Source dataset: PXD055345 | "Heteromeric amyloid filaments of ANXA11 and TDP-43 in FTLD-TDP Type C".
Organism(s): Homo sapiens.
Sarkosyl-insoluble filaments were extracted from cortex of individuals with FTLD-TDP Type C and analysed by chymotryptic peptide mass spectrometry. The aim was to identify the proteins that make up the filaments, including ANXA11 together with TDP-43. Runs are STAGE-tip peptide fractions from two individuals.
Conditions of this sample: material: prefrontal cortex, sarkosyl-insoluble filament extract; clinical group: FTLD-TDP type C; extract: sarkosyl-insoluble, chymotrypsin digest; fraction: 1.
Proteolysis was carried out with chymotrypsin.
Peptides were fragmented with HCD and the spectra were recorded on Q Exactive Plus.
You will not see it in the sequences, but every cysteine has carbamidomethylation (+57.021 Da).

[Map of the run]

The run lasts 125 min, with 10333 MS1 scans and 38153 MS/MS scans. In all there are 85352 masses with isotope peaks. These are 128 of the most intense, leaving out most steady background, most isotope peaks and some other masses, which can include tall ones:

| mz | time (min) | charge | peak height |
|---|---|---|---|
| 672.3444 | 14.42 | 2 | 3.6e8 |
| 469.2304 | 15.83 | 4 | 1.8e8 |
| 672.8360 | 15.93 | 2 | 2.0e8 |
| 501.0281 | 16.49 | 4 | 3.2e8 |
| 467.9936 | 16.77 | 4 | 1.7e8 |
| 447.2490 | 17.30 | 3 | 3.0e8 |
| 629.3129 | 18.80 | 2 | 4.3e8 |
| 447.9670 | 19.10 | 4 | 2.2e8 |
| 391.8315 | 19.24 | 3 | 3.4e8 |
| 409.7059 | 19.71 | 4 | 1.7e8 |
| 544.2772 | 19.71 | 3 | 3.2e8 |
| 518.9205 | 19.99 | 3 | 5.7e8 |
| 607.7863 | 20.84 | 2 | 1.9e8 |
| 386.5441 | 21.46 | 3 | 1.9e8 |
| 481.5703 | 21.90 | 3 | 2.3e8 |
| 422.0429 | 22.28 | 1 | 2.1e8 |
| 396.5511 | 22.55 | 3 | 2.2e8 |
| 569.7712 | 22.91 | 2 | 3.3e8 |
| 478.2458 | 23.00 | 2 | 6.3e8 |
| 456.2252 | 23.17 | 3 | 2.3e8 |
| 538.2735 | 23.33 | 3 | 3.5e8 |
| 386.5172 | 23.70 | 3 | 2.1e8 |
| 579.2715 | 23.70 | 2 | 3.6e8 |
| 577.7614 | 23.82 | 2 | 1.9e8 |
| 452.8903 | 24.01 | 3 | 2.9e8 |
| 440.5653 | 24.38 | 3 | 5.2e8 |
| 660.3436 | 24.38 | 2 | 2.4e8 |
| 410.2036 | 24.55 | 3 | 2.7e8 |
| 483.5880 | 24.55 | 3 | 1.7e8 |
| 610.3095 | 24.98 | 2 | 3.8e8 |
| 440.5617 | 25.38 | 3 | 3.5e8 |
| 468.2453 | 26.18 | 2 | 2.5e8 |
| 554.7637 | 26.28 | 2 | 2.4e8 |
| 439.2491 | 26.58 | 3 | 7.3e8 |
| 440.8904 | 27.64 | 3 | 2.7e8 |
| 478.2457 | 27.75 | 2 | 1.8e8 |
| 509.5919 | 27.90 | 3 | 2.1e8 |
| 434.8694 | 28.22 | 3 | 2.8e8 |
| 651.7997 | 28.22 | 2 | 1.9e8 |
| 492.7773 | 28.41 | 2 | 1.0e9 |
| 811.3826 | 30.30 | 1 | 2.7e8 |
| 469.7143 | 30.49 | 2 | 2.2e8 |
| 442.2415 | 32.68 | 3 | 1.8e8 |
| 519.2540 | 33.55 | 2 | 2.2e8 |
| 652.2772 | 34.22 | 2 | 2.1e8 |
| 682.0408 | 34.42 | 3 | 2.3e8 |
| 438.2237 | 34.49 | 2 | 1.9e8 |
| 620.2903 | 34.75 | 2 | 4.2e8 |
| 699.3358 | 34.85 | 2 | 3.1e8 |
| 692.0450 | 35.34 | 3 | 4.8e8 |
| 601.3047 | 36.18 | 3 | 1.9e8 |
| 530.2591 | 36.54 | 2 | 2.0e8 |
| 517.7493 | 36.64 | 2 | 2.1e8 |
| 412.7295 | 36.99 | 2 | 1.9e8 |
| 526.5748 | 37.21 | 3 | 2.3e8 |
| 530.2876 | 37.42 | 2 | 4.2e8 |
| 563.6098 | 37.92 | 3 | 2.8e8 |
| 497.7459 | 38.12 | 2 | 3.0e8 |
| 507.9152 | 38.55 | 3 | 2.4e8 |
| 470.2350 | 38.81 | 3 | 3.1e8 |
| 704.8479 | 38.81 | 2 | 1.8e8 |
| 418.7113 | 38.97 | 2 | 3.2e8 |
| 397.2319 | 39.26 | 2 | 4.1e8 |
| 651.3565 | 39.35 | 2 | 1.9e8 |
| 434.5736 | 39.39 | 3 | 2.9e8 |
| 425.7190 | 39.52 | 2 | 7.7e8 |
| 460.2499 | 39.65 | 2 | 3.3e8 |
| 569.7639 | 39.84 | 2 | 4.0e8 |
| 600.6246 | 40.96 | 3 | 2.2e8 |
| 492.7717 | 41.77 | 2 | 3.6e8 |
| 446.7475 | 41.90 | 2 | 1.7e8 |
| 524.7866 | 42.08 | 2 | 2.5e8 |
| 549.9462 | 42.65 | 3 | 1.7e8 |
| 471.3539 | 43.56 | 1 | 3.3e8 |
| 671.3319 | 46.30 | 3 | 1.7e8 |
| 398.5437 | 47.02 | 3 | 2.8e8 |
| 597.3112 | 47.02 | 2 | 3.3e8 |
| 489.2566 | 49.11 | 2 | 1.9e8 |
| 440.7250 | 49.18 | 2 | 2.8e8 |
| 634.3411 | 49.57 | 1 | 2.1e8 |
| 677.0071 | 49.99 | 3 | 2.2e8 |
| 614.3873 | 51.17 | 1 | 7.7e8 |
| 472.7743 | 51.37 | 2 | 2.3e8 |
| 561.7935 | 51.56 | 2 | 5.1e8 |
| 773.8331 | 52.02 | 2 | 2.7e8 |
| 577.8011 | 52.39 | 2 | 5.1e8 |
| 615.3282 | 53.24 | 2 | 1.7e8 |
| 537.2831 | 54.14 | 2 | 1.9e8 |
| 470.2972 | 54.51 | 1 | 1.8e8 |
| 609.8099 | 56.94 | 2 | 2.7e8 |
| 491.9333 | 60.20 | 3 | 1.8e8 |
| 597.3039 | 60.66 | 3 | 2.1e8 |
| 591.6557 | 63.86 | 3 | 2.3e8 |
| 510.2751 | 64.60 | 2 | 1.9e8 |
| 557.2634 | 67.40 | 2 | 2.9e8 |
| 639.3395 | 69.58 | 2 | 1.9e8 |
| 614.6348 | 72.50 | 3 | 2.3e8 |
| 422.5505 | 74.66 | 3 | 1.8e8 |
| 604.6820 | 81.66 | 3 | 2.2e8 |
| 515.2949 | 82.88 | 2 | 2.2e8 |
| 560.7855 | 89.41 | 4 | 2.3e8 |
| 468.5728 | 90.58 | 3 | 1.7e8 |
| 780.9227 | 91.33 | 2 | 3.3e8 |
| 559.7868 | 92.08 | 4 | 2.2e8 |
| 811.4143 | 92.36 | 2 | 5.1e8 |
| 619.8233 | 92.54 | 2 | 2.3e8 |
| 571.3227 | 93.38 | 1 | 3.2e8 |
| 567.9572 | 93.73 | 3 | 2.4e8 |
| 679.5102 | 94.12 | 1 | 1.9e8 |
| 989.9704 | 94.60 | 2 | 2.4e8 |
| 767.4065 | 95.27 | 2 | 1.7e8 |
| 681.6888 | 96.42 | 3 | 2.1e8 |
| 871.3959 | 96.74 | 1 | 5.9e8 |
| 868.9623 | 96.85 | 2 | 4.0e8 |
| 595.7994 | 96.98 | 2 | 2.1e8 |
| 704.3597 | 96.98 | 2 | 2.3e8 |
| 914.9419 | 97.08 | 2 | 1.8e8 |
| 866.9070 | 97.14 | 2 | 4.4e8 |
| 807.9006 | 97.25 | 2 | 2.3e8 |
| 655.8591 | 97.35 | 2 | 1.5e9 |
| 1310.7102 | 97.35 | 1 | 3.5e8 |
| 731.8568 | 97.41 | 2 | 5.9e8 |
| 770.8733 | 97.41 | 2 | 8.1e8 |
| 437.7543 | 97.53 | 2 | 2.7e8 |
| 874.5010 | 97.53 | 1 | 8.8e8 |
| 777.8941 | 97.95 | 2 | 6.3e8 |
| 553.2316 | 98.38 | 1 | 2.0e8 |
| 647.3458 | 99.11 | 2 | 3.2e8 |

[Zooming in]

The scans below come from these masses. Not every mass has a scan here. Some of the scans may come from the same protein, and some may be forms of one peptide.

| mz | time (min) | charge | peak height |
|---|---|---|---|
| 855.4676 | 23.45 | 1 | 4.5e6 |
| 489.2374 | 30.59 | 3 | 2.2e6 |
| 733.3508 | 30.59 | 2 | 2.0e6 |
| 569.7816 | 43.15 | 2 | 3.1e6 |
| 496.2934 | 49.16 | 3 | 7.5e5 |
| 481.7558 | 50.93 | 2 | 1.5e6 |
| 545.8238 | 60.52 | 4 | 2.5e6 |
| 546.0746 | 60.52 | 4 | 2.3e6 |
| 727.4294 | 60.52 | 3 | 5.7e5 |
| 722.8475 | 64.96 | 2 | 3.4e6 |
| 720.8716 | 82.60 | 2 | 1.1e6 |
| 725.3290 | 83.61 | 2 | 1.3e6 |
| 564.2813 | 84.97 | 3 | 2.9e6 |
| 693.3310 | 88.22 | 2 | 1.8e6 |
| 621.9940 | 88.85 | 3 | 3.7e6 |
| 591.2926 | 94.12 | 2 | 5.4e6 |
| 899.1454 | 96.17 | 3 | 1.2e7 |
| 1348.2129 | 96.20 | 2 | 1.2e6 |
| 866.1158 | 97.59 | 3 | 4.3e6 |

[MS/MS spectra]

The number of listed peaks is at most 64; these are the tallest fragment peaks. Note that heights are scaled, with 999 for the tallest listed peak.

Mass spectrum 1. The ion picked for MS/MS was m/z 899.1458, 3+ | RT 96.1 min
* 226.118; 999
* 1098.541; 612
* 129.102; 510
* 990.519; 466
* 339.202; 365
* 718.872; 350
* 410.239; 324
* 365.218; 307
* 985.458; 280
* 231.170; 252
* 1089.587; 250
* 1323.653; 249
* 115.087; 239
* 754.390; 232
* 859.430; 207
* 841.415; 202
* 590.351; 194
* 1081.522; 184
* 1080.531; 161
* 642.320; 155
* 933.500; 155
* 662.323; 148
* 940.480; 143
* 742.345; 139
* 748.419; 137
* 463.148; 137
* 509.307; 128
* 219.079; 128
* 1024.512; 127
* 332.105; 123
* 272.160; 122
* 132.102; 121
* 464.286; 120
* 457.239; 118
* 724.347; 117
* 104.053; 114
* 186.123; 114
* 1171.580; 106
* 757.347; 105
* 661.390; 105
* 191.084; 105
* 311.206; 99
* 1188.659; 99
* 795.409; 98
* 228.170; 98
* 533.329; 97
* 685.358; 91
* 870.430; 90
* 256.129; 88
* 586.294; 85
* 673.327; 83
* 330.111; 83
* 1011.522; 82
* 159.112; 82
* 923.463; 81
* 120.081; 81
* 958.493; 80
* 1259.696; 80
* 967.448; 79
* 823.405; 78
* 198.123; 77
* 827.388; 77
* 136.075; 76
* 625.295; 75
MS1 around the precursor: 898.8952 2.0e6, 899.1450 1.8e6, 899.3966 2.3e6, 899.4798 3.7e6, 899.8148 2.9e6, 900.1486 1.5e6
Likeliest peptide: SAIGQNADLDLPQIAVVGGQSAGKSSVL
P(correct): 99%
From: Dynamin-1 (DNM1, Q05193)
Matched peaks: {"b11": 1098.541, "y11": 990.519, "internal LPQ": 339.202, "internal PQIA": 410.239, "b10": 985.458, "y2": 231.170, "y12": 1089.587, "b13": 1323.653, "y6": 590.351, "b11-NH3": 1081.522, "b11-H2O": 1080.531, "b7": 642.320, "y10": 933.500, "y8": 748.419, "internal PQIAV": 509.307, "b3": 272.160, "y1": 132.102, "b5": 457.239, "b8": 757.347, "y7": 661.390, "y13": 1188.659, "y5": 533.329, "b9": 870.430, "y14": 1259.696, "b10-H2O": 967.448, "b7-NH3": 625.295}
Probable co-eluting peptide: MSEDYFTQAMEVKAF, charge 2, m/z 898.89; its peaks: b2 219.079, y3 365.218, b4 463.148, y4 464.286, y7 795.409, y8 923.463, y9 1024.512, y10 1171.580

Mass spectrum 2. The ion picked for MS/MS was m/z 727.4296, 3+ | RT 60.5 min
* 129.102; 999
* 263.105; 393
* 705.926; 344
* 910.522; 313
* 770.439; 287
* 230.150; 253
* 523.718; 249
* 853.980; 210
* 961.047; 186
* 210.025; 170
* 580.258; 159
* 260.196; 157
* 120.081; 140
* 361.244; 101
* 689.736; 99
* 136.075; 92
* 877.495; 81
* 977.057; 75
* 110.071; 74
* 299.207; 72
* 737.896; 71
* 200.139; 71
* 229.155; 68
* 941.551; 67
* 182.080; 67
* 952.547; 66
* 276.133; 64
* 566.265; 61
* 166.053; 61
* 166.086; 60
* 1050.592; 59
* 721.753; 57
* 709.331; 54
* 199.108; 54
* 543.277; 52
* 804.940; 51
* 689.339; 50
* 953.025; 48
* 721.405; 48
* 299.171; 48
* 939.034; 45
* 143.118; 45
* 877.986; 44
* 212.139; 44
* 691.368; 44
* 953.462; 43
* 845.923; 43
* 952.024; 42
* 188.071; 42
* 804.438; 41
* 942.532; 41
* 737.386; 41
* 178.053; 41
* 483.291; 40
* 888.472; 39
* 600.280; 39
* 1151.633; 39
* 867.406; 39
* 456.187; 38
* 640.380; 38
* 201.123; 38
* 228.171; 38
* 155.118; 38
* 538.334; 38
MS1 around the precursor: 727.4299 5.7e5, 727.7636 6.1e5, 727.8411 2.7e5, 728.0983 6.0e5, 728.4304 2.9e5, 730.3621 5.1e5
Likeliest peptide: KVAKEVDPQGQRTIGVITKL
P(correct): 90%
From: Dynamin-1 (DNM1, Q05193)
Matched peaks: {"y13^2": 705.926, "b17^2": 910.522, "b7": 770.439, "b16^2": 853.980, "b18^2": 961.047, "y2": 260.196, "y3": 361.244, "y16^2": 877.495, "y18^2": 977.057, "b3": 299.207, "y4-NH3^2": 229.155, "parent-NH3^3": 721.753, "b15^2 iso1": 804.940, "b15^2": 804.438, "b2": 228.171, "b5-H2O": 538.334}

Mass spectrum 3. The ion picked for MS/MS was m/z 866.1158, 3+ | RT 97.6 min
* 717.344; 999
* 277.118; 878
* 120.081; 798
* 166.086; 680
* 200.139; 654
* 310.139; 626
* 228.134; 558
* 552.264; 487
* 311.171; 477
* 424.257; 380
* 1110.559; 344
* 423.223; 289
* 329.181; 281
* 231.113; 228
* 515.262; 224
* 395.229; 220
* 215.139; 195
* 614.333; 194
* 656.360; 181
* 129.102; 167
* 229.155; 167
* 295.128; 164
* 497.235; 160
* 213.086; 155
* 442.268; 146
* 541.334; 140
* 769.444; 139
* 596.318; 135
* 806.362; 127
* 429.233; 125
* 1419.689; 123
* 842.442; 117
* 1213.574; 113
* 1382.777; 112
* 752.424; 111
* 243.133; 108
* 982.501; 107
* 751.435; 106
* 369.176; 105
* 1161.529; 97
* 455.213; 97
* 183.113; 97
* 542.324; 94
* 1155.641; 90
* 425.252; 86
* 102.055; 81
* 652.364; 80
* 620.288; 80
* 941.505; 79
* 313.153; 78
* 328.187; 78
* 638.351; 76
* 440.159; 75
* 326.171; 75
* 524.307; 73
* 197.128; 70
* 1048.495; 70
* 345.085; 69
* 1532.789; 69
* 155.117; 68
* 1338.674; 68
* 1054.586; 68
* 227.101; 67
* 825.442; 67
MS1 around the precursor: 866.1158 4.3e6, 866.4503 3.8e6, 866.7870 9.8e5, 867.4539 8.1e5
Likeliest peptide: NLTLVDLPGMTKVPVGDQPPDIEF with an M+1 precursor
P(correct): 90%
From: Dynamin-1 (DNM1, Q05193)
Matched peaks: {"y6": 717.344, "y2-H2O": 277.118, "immonium F": 120.081, "y1": 166.086, "a2": 200.139, "internal PPD": 310.139, "b2": 228.134, "internal PPDIE": 552.264, "b3-H2O": 311.171, "b4-H2O": 424.257, "internal PPDI": 423.223, "b3": 329.181, "internal PGMTK": 515.262, "internal LT": 215.139, "internal PGMTKV": 614.333, "b6": 656.360, "y2": 295.128, "internal PVGDQ": 497.235, "internal PD": 213.086, "b4": 442.268, "b5": 541.334, "b7": 769.444, "internal TLVD": 429.233, "y11": 1213.574, "b13": 1382.777, "b7-NH3": 752.424, "internal IE": 243.133, "b7-H2O": 751.435, "internal PVGD": 369.176, "internal PDIE": 455.213, "immonium E": 102.055, "y5": 620.288, "internal LVD": 328.187, "b6-H2O": 638.351, "internal DLP": 326.171, "b5-NH3": 524.307, "internal VP": 197.128}

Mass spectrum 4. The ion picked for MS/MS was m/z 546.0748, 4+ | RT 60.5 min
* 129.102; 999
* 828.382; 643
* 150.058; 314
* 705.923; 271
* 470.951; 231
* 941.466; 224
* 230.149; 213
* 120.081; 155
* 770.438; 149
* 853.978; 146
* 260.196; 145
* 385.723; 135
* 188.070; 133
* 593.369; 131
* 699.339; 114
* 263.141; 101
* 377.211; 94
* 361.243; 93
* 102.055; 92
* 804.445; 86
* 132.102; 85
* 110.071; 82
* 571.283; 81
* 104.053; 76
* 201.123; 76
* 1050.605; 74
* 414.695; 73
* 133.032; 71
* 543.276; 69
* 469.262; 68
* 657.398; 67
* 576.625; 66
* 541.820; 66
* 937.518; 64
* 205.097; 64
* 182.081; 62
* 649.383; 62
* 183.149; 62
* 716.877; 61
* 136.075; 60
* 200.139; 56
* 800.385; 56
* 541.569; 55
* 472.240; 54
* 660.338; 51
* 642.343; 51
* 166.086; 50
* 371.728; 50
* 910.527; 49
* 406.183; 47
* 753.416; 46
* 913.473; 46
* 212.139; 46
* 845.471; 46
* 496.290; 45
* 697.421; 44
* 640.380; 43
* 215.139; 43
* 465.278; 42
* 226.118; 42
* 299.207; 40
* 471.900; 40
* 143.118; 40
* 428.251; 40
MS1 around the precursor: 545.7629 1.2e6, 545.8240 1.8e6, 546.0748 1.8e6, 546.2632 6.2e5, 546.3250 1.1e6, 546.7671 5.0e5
Likeliest peptide: KVAKEVDPQGQRTIGVITKL with an M+1 precursor
P(correct): 90%
From: Dynamin-1 (DNM1, Q05193)
Matched peaks: {"y13^2": 705.923, "y13^3": 470.951, "b7": 770.438, "b16^2": 853.978, "y2": 260.196, "b7^2": 385.723, "y11^2": 593.369, "b7-NH3^2": 377.211, "y3": 361.243, "immonium E": 102.055, "b15^2": 804.445, "y1": 132.102, "y12^2": 657.398, "parent-NH3^4 iso1": 541.820, "parent-NH3^4": 541.569, "internal KEVD": 472.240, "b17^2": 910.527, "b7-NH3": 753.416, "b16-NH3^2": 845.471, "b3": 299.207, "internal VAKE": 428.251}

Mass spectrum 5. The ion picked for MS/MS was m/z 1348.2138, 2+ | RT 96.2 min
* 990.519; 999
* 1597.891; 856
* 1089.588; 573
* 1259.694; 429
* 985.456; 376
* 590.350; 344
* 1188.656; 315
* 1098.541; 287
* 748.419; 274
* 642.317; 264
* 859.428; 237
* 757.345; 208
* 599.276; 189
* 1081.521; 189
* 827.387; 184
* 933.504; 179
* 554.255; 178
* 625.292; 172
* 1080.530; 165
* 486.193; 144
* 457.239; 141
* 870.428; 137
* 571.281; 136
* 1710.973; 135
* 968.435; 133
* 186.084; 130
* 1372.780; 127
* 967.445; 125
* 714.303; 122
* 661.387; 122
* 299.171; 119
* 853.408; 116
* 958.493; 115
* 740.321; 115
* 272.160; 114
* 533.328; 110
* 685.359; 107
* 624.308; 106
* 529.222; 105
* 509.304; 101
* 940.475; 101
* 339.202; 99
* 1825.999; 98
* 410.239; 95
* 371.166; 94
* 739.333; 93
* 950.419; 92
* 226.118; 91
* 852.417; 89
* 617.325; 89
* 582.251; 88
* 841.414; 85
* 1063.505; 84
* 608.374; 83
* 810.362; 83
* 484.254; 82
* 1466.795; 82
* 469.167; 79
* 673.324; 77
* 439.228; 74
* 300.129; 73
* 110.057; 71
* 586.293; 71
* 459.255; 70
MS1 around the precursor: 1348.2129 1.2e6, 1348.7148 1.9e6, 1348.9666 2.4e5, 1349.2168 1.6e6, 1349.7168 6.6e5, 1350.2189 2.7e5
The same neutral mass as scan 1, in a different charge state and at about the same time. Recurring here: that scan's y6, y7, y8, y10, y11, y12, y13 and y14.
Likeliest peptide: SAIGQNADLDLPQIAVVGGQSAGKSSVL
P(correct): 99%
From: Dynamin-1 (DNM1, Q05193)
Matched peaks: {"y11": 990.519, "y17": 1597.891, "y12": 1089.588, "y14": 1259.694, "b10": 985.456, "y6": 590.350, "y13": 1188.656, "b11": 1098.541, "y8": 748.419, "b7": 642.317, "b8": 757.345, "b11-NH3": 1081.521, "y10": 933.504, "b6-NH3": 554.255, "b7-NH3": 625.292, "b11-H2O": 1080.530, "b5": 457.239, "b9": 870.428, "b6": 571.281, "y18": 1710.973, "b10-NH3": 968.435, "y15": 1372.780, "b10-H2O": 967.445, "y7": 661.387, "internal IGQ": 299.171, "b9-NH3": 853.408, "b8-NH3": 740.321, "b3": 272.160, "y5": 533.328, "b7-H2O": 624.308, "internal PQIAV": 509.304, "internal LPQ": 339.202, "y19": 1825.999, "internal PQIA": 410.239, "internal GQNA": 371.166, "b8-H2O": 739.333, "internal PQ": 226.118, "b9-H2O": 852.417, "internal PQIAVV": 608.374, "b5-H2O": 439.228, "internal GQN": 300.129}

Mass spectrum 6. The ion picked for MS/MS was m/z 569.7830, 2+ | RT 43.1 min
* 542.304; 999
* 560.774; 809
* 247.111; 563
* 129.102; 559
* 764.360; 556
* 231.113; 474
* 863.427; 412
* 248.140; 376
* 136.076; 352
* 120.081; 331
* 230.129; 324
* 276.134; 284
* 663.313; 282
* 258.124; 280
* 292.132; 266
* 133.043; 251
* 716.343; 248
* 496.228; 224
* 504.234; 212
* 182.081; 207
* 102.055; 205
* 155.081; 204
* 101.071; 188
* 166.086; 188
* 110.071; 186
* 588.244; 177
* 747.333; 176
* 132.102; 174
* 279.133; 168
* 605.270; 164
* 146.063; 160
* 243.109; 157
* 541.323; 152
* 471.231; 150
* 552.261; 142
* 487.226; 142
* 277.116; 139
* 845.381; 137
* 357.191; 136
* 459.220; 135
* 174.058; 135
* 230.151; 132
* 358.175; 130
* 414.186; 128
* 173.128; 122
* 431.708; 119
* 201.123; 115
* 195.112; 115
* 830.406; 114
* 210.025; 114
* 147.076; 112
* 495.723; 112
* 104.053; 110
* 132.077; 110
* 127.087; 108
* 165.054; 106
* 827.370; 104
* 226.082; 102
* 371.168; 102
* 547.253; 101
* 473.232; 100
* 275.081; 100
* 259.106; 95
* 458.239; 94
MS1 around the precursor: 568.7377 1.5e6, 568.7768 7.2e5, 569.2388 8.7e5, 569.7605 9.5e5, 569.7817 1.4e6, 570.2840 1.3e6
Likeliest peptide: QFVTKENCL
P(correct): 99%
From: Dynamin-1 (DNM1, Q05193)
Matched peaks: {"parent-H2O^2": 560.774, "y6": 764.360, "y7": 863.427, "a2": 248.140, "immonium F": 120.081, "b2": 276.134, "y5": 663.313, "b2-H2O": 258.124, "y2": 292.132, "immonium C(cam)": 133.043, "b8^2": 504.234, "immonium E": 102.055, "a1": 101.071, "y6-NH3": 747.333, "y1": 132.102, "b3-H2O": 357.191, "b4-NH3": 459.220, "b3-NH3": 358.175, "b7-NH3": 830.406, "b8-NH3^2": 495.723, "internal TKEN": 473.232, "b2-NH3": 259.106, "b4-H2O": 458.239}

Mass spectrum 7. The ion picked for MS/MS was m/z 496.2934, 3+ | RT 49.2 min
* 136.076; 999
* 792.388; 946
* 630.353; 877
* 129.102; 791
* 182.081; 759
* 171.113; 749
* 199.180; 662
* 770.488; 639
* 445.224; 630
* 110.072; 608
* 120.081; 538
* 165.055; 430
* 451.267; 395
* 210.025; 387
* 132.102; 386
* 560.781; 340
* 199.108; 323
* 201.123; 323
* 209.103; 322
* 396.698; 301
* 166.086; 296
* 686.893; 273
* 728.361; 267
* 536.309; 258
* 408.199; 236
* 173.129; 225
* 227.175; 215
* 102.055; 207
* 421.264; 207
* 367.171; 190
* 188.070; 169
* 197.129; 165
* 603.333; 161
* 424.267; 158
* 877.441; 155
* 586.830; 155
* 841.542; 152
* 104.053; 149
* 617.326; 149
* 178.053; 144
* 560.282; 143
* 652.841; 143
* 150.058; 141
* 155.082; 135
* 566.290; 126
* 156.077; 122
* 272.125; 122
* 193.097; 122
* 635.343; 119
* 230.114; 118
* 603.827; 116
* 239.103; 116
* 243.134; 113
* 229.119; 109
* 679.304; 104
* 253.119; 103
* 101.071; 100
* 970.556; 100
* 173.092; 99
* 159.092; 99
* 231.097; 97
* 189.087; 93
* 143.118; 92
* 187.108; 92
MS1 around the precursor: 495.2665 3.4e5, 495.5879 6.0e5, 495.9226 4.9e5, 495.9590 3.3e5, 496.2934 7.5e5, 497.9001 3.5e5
Likeliest peptide: ILSTTEAPVKRASL with an M+1 precursor
P(correct): 99%
From: RNA-binding protein FXR2 (FXR2, P51116)
Matched peaks: {"y12^2": 630.353, "a2": 199.180, "y7": 770.488, "y1": 132.102, "y2-H2O": 201.123, "y13^2": 686.893, "y10^2": 536.309, "b2": 227.175, "immonium E": 102.055, "y8^2": 421.264, "y11^2": 586.830, "y9": 970.556}

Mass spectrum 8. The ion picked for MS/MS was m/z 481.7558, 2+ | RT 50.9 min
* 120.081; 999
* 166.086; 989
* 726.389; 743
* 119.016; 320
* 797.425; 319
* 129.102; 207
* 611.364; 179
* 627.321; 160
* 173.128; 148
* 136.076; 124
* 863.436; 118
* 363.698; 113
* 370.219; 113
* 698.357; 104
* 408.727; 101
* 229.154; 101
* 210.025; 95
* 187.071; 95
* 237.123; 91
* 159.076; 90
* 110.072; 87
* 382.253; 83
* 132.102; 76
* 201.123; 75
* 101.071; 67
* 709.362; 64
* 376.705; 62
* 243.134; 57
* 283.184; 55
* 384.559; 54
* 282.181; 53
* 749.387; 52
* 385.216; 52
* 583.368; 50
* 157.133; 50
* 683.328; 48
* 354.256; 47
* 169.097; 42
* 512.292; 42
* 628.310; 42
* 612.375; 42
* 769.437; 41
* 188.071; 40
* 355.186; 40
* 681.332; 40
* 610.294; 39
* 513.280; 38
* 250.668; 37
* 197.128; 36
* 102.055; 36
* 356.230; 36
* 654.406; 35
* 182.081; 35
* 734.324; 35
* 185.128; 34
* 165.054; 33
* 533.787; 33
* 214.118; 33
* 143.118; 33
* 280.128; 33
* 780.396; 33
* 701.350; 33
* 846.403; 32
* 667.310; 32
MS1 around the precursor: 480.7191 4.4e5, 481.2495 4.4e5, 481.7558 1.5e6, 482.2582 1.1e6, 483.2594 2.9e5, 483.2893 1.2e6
Likeliest peptide: VNRLQDAF
P(correct): 99%
From: Dynamin-1 (DNM1, Q05193) (or a close relative)
Matched peaks: {"immonium F": 120.081, "y1": 166.086, "b6": 726.389, "b7": 797.425, "b5": 611.364, "y7": 863.436, "b6^2": 363.698, "b3": 370.219, "internal DA": 187.071, "y2": 237.123, "internal DA-CO": 159.076, "immonium Q": 101.071, "b6-NH3": 709.362, "y6": 749.387, "a5": 583.368, "internal NRLQ": 512.292, "b6-NH3^2": 355.186, "internal RLQD": 513.280, "b2": 214.118, "b7-NH3": 780.396, "y7-NH3": 846.403}

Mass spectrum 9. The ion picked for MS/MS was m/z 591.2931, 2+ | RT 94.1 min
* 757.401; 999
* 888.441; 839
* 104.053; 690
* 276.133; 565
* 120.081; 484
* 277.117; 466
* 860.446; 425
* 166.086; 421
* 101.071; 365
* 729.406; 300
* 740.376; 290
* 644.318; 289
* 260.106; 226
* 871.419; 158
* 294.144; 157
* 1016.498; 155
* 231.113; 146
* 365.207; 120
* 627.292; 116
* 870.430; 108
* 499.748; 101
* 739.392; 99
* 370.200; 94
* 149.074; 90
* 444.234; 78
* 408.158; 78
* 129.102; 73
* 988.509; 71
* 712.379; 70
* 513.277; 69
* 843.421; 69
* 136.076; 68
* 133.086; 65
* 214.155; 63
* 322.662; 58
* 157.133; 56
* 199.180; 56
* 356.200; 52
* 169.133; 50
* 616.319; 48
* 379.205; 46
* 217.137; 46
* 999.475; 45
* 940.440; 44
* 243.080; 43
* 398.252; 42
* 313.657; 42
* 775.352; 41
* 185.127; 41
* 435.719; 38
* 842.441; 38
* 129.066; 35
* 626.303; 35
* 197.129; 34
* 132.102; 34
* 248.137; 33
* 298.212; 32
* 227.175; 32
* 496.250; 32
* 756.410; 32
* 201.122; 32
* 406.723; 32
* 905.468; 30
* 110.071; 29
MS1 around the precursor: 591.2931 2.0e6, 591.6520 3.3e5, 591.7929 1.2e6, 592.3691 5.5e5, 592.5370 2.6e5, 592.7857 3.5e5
Likeliest peptide: QIRDMLMQF
P(correct): 99%
From: Dynamin-1 (DNM1, Q05193)
Matched peaks: {"b6": 757.401, "b7": 888.441, "immonium M": 104.053, "y2-H2O": 276.133, "immonium F": 120.081, "y2-NH3": 277.117, "a7": 860.446, "y1": 166.086, "a1": 101.071, "a6": 729.406, "b6-NH3": 740.376, "b5": 644.318, "internal MQ": 260.106, "b7-NH3": 871.419, "y2": 294.144, "b8": 1016.498, "b5-NH3": 627.292, "b7-H2O": 870.430, "b8-H2O^2": 499.748, "b6-H2O": 739.392, "b6-H2O^2": 370.200, "y3-NH3": 408.158, "a8": 988.509, "b4": 513.277, "a2": 214.155, "b5^2": 322.662, "a5": 616.319, "b6^2": 379.205, "b8-NH3": 999.475, "y7": 940.440, "b3": 398.252, "b5-H2O^2": 313.657, "b7-H2O^2": 435.719, "b5-H2O": 626.303, "b4-H2O^2": 248.137, "b4-NH3": 496.250}

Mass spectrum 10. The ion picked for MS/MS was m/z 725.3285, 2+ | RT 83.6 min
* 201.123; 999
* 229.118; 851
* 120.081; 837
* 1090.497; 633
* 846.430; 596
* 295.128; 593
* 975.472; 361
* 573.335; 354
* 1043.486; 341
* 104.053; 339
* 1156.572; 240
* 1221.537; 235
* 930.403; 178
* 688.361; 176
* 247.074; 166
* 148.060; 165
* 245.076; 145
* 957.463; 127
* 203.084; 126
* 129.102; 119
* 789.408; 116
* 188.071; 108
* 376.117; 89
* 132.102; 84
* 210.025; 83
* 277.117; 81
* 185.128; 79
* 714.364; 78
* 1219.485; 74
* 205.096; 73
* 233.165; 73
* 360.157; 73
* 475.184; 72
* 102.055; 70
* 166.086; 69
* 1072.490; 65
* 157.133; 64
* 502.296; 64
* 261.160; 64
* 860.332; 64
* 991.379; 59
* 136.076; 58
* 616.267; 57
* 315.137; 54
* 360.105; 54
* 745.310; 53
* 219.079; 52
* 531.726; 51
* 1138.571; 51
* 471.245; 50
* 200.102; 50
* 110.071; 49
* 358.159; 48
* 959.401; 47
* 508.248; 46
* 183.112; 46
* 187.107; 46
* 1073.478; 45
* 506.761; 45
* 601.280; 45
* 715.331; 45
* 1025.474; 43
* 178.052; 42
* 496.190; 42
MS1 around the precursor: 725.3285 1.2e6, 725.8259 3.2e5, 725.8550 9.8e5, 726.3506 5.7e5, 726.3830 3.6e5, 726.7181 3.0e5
Likeliest peptide: DLMDEGTDARDVL
P(correct): 99%
From: Dynamin-1 (DNM1, Q05193) (or a close relative)
Matched peaks: {"a2": 201.123, "b2": 229.118, "y10": 1090.497, "y8": 846.430, "y9": 975.472, "y5": 573.335, "immonium M": 104.053, "y11": 1221.537, "y6": 688.361, "internal MD": 247.074, "internal DE": 245.076, "y9-H2O": 957.463, "y7": 789.408, "internal MDE": 376.117, "y1": 132.102, "b11": 1219.485, "b3": 360.157, "b4": 475.184, "immonium E": 102.055, "y10-H2O": 1072.490, "y4": 502.296, "internal MD-CO": 219.079, "y10-NH3": 1073.478}

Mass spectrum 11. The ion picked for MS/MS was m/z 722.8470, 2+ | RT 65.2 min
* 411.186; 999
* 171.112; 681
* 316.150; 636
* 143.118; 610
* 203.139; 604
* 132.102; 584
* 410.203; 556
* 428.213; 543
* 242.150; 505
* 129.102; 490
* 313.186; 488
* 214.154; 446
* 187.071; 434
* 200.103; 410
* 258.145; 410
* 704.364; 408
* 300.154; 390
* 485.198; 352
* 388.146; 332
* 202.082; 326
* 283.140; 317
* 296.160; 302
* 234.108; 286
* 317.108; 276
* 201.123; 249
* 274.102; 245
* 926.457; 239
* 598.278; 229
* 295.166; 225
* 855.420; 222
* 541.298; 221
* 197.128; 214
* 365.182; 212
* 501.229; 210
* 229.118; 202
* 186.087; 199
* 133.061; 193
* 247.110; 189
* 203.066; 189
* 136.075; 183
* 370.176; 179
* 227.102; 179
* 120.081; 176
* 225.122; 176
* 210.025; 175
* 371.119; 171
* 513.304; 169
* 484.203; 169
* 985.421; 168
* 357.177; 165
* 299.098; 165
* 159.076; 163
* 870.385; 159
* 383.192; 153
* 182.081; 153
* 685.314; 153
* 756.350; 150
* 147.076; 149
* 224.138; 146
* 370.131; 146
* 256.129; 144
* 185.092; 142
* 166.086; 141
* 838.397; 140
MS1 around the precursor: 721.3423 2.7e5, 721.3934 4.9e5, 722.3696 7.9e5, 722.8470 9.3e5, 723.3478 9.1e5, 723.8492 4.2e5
Likeliest peptide: AVSPANSDLANSDAL
P(correct): 90%
From: Dynamin-1 (DNM1, Q05193)
Matched peaks: {"b2": 171.112, "internal SDL": 316.150, "a2": 143.118, "y2": 203.139, "y1": 132.102, "b3": 258.145, "y3-H2O": 300.154, "internal PANSD": 485.198, "internal ANSD": 388.146, "internal PAN": 283.140, "internal NSD": 317.108, "internal SDA": 274.102, "b10": 926.457, "internal PANSDL": 598.278, "b9": 855.420, "y5-H2O": 501.229, "internal NSD-H2O": 299.098, "internal SPA": 256.129, "b9-NH3": 838.397}

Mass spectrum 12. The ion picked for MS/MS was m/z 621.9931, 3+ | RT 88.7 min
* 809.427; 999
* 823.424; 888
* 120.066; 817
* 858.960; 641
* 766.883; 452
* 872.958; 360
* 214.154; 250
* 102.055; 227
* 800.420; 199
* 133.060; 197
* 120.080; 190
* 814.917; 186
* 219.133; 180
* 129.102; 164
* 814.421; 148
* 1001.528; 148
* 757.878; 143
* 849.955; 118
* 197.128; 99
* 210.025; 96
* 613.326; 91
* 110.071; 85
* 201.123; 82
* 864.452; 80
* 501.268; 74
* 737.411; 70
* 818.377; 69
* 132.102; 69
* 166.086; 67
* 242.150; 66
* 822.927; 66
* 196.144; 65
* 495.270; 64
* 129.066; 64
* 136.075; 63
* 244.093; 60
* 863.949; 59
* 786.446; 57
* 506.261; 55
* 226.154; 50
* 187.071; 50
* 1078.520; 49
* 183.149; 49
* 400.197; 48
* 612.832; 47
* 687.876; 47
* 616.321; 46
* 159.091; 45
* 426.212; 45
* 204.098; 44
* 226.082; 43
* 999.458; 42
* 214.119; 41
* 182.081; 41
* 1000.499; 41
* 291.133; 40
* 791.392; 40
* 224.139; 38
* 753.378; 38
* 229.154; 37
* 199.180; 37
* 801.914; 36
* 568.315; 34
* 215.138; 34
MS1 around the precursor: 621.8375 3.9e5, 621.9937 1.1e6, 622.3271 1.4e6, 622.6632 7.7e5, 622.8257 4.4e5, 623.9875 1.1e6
Likeliest peptide: ENFVGRDFLPRGSGIVT
P(correct): 99%
From: Dynamin-1 (DNM1, Q05193) (or a close relative)
Matched peaks: {"b15^2": 823.424, "y1": 120.066, "y16-H2O^2": 858.960, "b14^2": 766.883, "b16^2": 872.958, "a1": 102.055, "immonium F": 120.080, "b15-NH3^2": 814.917, "y2": 219.133, "b15-H2O^2": 814.421, "b14-H2O^2": 757.878, "y2-H2O": 201.123, "b16-NH3^2": 864.452, "y14^2": 737.411, "b7": 818.377, "b2": 244.093, "b16-H2O^2": 863.949, "y8": 786.446, "b9": 1078.520, "y13^2": 687.876, "parent-NH3^3": 616.321, "b2-H2O": 226.082, "internal PRGSGI": 568.315}

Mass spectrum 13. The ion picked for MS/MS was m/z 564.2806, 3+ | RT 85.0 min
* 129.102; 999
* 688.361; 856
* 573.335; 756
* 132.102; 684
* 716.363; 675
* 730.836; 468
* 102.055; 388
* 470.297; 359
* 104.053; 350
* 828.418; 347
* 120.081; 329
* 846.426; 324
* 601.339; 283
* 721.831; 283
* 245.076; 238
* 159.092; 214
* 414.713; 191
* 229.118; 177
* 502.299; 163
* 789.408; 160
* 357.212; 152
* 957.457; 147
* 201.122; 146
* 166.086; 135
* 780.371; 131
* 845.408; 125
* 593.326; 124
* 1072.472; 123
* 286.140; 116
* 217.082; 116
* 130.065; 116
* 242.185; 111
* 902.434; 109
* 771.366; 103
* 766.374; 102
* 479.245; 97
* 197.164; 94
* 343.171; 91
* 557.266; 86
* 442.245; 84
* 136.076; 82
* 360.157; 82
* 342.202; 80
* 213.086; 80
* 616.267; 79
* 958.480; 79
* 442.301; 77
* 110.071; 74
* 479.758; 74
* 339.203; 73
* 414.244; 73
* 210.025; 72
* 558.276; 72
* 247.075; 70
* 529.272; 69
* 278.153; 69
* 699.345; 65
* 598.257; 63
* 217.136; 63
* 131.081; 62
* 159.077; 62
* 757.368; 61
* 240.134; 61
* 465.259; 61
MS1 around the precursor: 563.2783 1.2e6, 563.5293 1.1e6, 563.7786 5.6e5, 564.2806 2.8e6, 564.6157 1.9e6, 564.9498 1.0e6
Relative to scan 10, the neutral mass is about 241.18 Da heavier. Shared peaks include that scan's y1, y4, y5, y6, y7 and y8. Shifted by that mass: scan 10's b2 to 470.297 (b4 here), b3 to 601.339 (b5 here), b4 to 716.363 (b6 here).
Likeliest peptide: KLDLMDEGTDARDVL
P(correct): 99%
From: Dynamin-1 (DNM1, Q05193) (or a close relative)
Matched peaks: {"y6": 688.361, "y5": 573.335, "y1": 132.102, "b6": 716.363, "b13^2": 730.836, "immonium E": 102.055, "b4": 470.297, "immonium M": 104.053, "y8-H2O": 828.418, "y8": 846.426, "b5": 601.339, "b13-H2O^2": 721.831, "internal DE": 245.076, "y8-H2O^2": 414.713, "internal LD": 229.118, "y4": 502.299, "y7": 789.408, "b3": 357.212, "y9-H2O": 957.457, "internal LD-CO": 201.122, "b14^2": 780.371, "b7": 845.408, "internal TD": 217.082, "b2": 242.185, "b8": 902.434, "b14-H2O^2": 771.366, "internal DAR": 343.171, "internal DLM": 360.157, "internal LDL": 342.202, "a4": 442.301, "b3-H2O": 339.203, "parent-H2O^3": 558.276, "internal MD": 247.075, "internal GT-CO": 131.081, "internal GT": 159.077}

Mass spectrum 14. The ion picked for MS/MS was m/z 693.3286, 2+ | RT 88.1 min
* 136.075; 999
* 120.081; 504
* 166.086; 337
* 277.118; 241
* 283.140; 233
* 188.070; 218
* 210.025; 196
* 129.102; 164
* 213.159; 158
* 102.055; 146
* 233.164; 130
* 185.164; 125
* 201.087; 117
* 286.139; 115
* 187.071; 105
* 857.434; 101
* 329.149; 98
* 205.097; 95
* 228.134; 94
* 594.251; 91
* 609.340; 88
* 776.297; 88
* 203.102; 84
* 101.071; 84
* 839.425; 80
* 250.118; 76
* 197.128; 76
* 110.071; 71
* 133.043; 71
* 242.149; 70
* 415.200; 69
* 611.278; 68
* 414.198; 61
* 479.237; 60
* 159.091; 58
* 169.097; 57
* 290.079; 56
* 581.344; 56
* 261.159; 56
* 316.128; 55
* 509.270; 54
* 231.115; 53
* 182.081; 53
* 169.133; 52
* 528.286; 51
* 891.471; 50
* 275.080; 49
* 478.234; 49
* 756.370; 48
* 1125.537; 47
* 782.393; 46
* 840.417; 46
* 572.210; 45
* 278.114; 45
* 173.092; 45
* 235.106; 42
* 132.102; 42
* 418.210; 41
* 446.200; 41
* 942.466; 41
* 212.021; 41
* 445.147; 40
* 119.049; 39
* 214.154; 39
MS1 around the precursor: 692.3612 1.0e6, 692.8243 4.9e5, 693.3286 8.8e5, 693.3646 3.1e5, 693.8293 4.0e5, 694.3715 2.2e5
Likeliest peptide: QLVNATTEYAEF
P(correct): 90%
From: Dynamin-1 (DNM1, Q05193)
Matched peaks: {"immonium Y": 136.075, "immonium F": 120.081, "y1": 166.086, "y2-H2O": 277.118, "immonium E": 102.055, "b8": 857.434, "b6-H2O": 609.340, "a1": 101.071, "b8-H2O": 839.425, "b2": 242.149, "b5-NH3": 509.270, "b8-NH3": 840.417, "a2": 214.154}

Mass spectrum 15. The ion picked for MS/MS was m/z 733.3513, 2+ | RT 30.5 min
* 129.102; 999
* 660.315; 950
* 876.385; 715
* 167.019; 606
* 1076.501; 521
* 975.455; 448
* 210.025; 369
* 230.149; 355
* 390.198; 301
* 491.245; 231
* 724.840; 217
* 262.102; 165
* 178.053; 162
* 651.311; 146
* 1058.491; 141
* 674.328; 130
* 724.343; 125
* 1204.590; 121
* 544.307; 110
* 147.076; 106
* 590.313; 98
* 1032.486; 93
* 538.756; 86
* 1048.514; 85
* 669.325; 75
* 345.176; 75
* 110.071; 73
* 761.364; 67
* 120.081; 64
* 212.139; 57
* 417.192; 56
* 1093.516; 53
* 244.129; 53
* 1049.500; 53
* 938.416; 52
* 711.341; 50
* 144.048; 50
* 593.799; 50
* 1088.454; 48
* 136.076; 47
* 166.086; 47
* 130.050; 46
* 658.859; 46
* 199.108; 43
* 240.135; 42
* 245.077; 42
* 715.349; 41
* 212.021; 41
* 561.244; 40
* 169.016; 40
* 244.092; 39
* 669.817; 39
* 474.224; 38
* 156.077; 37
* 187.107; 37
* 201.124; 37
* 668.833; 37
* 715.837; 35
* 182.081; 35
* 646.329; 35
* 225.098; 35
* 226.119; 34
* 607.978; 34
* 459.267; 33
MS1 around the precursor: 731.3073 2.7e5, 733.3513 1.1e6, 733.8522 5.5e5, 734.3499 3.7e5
Likeliest peptide: RMESGLSDVTKDQ
P(correct): 99%
From: Protein THEM6 (THEM6, Q8WUY1)
Matched peaks: {"b12^2": 660.315, "b8": 876.385, "b10": 1076.501, "b9": 975.455, "internal TK": 230.149, "y3": 390.198, "y4": 491.245, "parent-NH3^2": 724.840, "y2": 262.102, "b12-H2O^2": 651.311, "b10-H2O": 1058.491, "b6": 674.328, "parent-H2O^2": 724.343, "b11": 1204.590, "y1": 147.076, "y5": 590.313, "y10-NH3": 1032.486, "b10^2": 538.756, "a10": 1048.514, "internal TKD": 345.176, "b7": 761.364, "internal TK-H2O": 212.139, "b3": 417.192, "internal KD": 244.129, "y10": 1049.500, "b11-H2O^2": 593.799, "y1-NH3": 130.050, "y2-NH3": 245.077, "b5": 561.244, "y2-H2O": 244.092, "internal LS": 201.124, "a6": 646.329}

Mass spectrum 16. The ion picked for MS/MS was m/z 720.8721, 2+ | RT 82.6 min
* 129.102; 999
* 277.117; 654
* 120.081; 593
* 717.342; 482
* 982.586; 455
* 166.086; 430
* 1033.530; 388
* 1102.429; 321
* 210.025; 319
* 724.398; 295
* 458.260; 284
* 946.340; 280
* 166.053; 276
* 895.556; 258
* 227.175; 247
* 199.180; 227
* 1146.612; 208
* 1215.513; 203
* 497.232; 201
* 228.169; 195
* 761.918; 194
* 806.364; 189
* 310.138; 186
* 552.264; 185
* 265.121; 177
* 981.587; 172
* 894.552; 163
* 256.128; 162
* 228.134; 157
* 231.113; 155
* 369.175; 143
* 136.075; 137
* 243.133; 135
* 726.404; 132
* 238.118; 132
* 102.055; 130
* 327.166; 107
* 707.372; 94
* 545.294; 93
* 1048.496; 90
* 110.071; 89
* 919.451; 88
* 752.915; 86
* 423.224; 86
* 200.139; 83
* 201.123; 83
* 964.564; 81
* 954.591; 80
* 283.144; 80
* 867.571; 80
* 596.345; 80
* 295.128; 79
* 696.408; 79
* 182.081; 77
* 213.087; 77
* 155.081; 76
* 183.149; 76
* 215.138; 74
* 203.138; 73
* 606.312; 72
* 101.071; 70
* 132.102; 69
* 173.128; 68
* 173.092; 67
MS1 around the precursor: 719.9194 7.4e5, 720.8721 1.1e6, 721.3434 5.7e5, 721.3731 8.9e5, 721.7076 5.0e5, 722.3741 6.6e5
Likeliest peptide: KVPVGDQPPDIEF
P(correct): 99%
From: Dynamin-1 (DNM1, Q05193)
Matched peaks: {"y2-H2O": 277.117, "immonium F": 120.081, "y6": 717.342, "y1": 166.086, "b10": 1033.530, "b7": 724.398, "b11": 1146.612, "internal PVGDQ": 497.232, "b2": 228.169, "internal PPD": 310.138, "internal PPDIE": 552.264, "internal PVGD": 369.175, "immonium E": 102.055, "b7-NH3": 707.372, "internal PPDI": 423.224, "b6": 596.345, "y2": 295.128, "immonium Q": 101.071}

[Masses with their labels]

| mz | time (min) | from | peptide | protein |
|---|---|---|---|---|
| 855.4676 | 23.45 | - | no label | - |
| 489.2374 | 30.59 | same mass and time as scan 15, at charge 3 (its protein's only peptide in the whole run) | RMESGLSDVTKDQ | THEM6 (rests on one peptide) |
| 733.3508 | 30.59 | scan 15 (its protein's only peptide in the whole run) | RMESGLSDVTKDQ | THEM6 (rests on one peptide) |
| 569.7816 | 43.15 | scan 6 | QFVTKENCL | DNM1 |
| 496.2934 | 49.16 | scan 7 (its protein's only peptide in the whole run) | ILSTTEAPVKRASL with an M+1 precursor | FXR2 (rests on one peptide) |
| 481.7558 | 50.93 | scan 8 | VNRLQDAF | DNM1 (or a close relative) |
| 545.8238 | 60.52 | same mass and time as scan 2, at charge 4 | KVAKEVDPQGQRTIGVITKL | DNM1 |
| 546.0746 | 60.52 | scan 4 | KVAKEVDPQGQRTIGVITKL with an M+1 precursor | DNM1 |
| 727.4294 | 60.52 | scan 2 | KVAKEVDPQGQRTIGVITKL | DNM1 |
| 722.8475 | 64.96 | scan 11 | AVSPANSDLANSDAL | DNM1 |
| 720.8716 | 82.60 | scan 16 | KVPVGDQPPDIEF | DNM1 |
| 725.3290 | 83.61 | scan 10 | DLMDEGTDARDVL | DNM1 (or a close relative) |
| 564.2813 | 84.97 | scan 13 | KLDLMDEGTDARDVL | DNM1 (or a close relative) |
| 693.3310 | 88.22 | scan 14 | QLVNATTEYAEF | DNM1 |
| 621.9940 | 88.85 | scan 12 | ENFVGRDFLPRGSGIVT | DNM1 (or a close relative) |
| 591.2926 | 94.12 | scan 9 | QIRDMLMQF | DNM1 |
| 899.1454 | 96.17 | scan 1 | SAIGQNADLDLPQIAVVGGQSAGKSSVL | DNM1 |
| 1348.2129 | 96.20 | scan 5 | SAIGQNADLDLPQIAVVGGQSAGKSSVL | DNM1 |
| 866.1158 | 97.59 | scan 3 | NLTLVDLPGMTKVPVGDQPPDIEF with an M+1 precursor | DNM1 |

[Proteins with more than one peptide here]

- Scans 1, 2, 3, 4, 5, 6, 8, 9, 10, 11, 12, 13, 14 and 16: 12 peptides of Dynamin-1 (DNM1, Q05193). These scans cover residues 13-65, 72-83, 131-170 and 173-220 of its 864 residues. 4 of the peptides could also come from a close relative.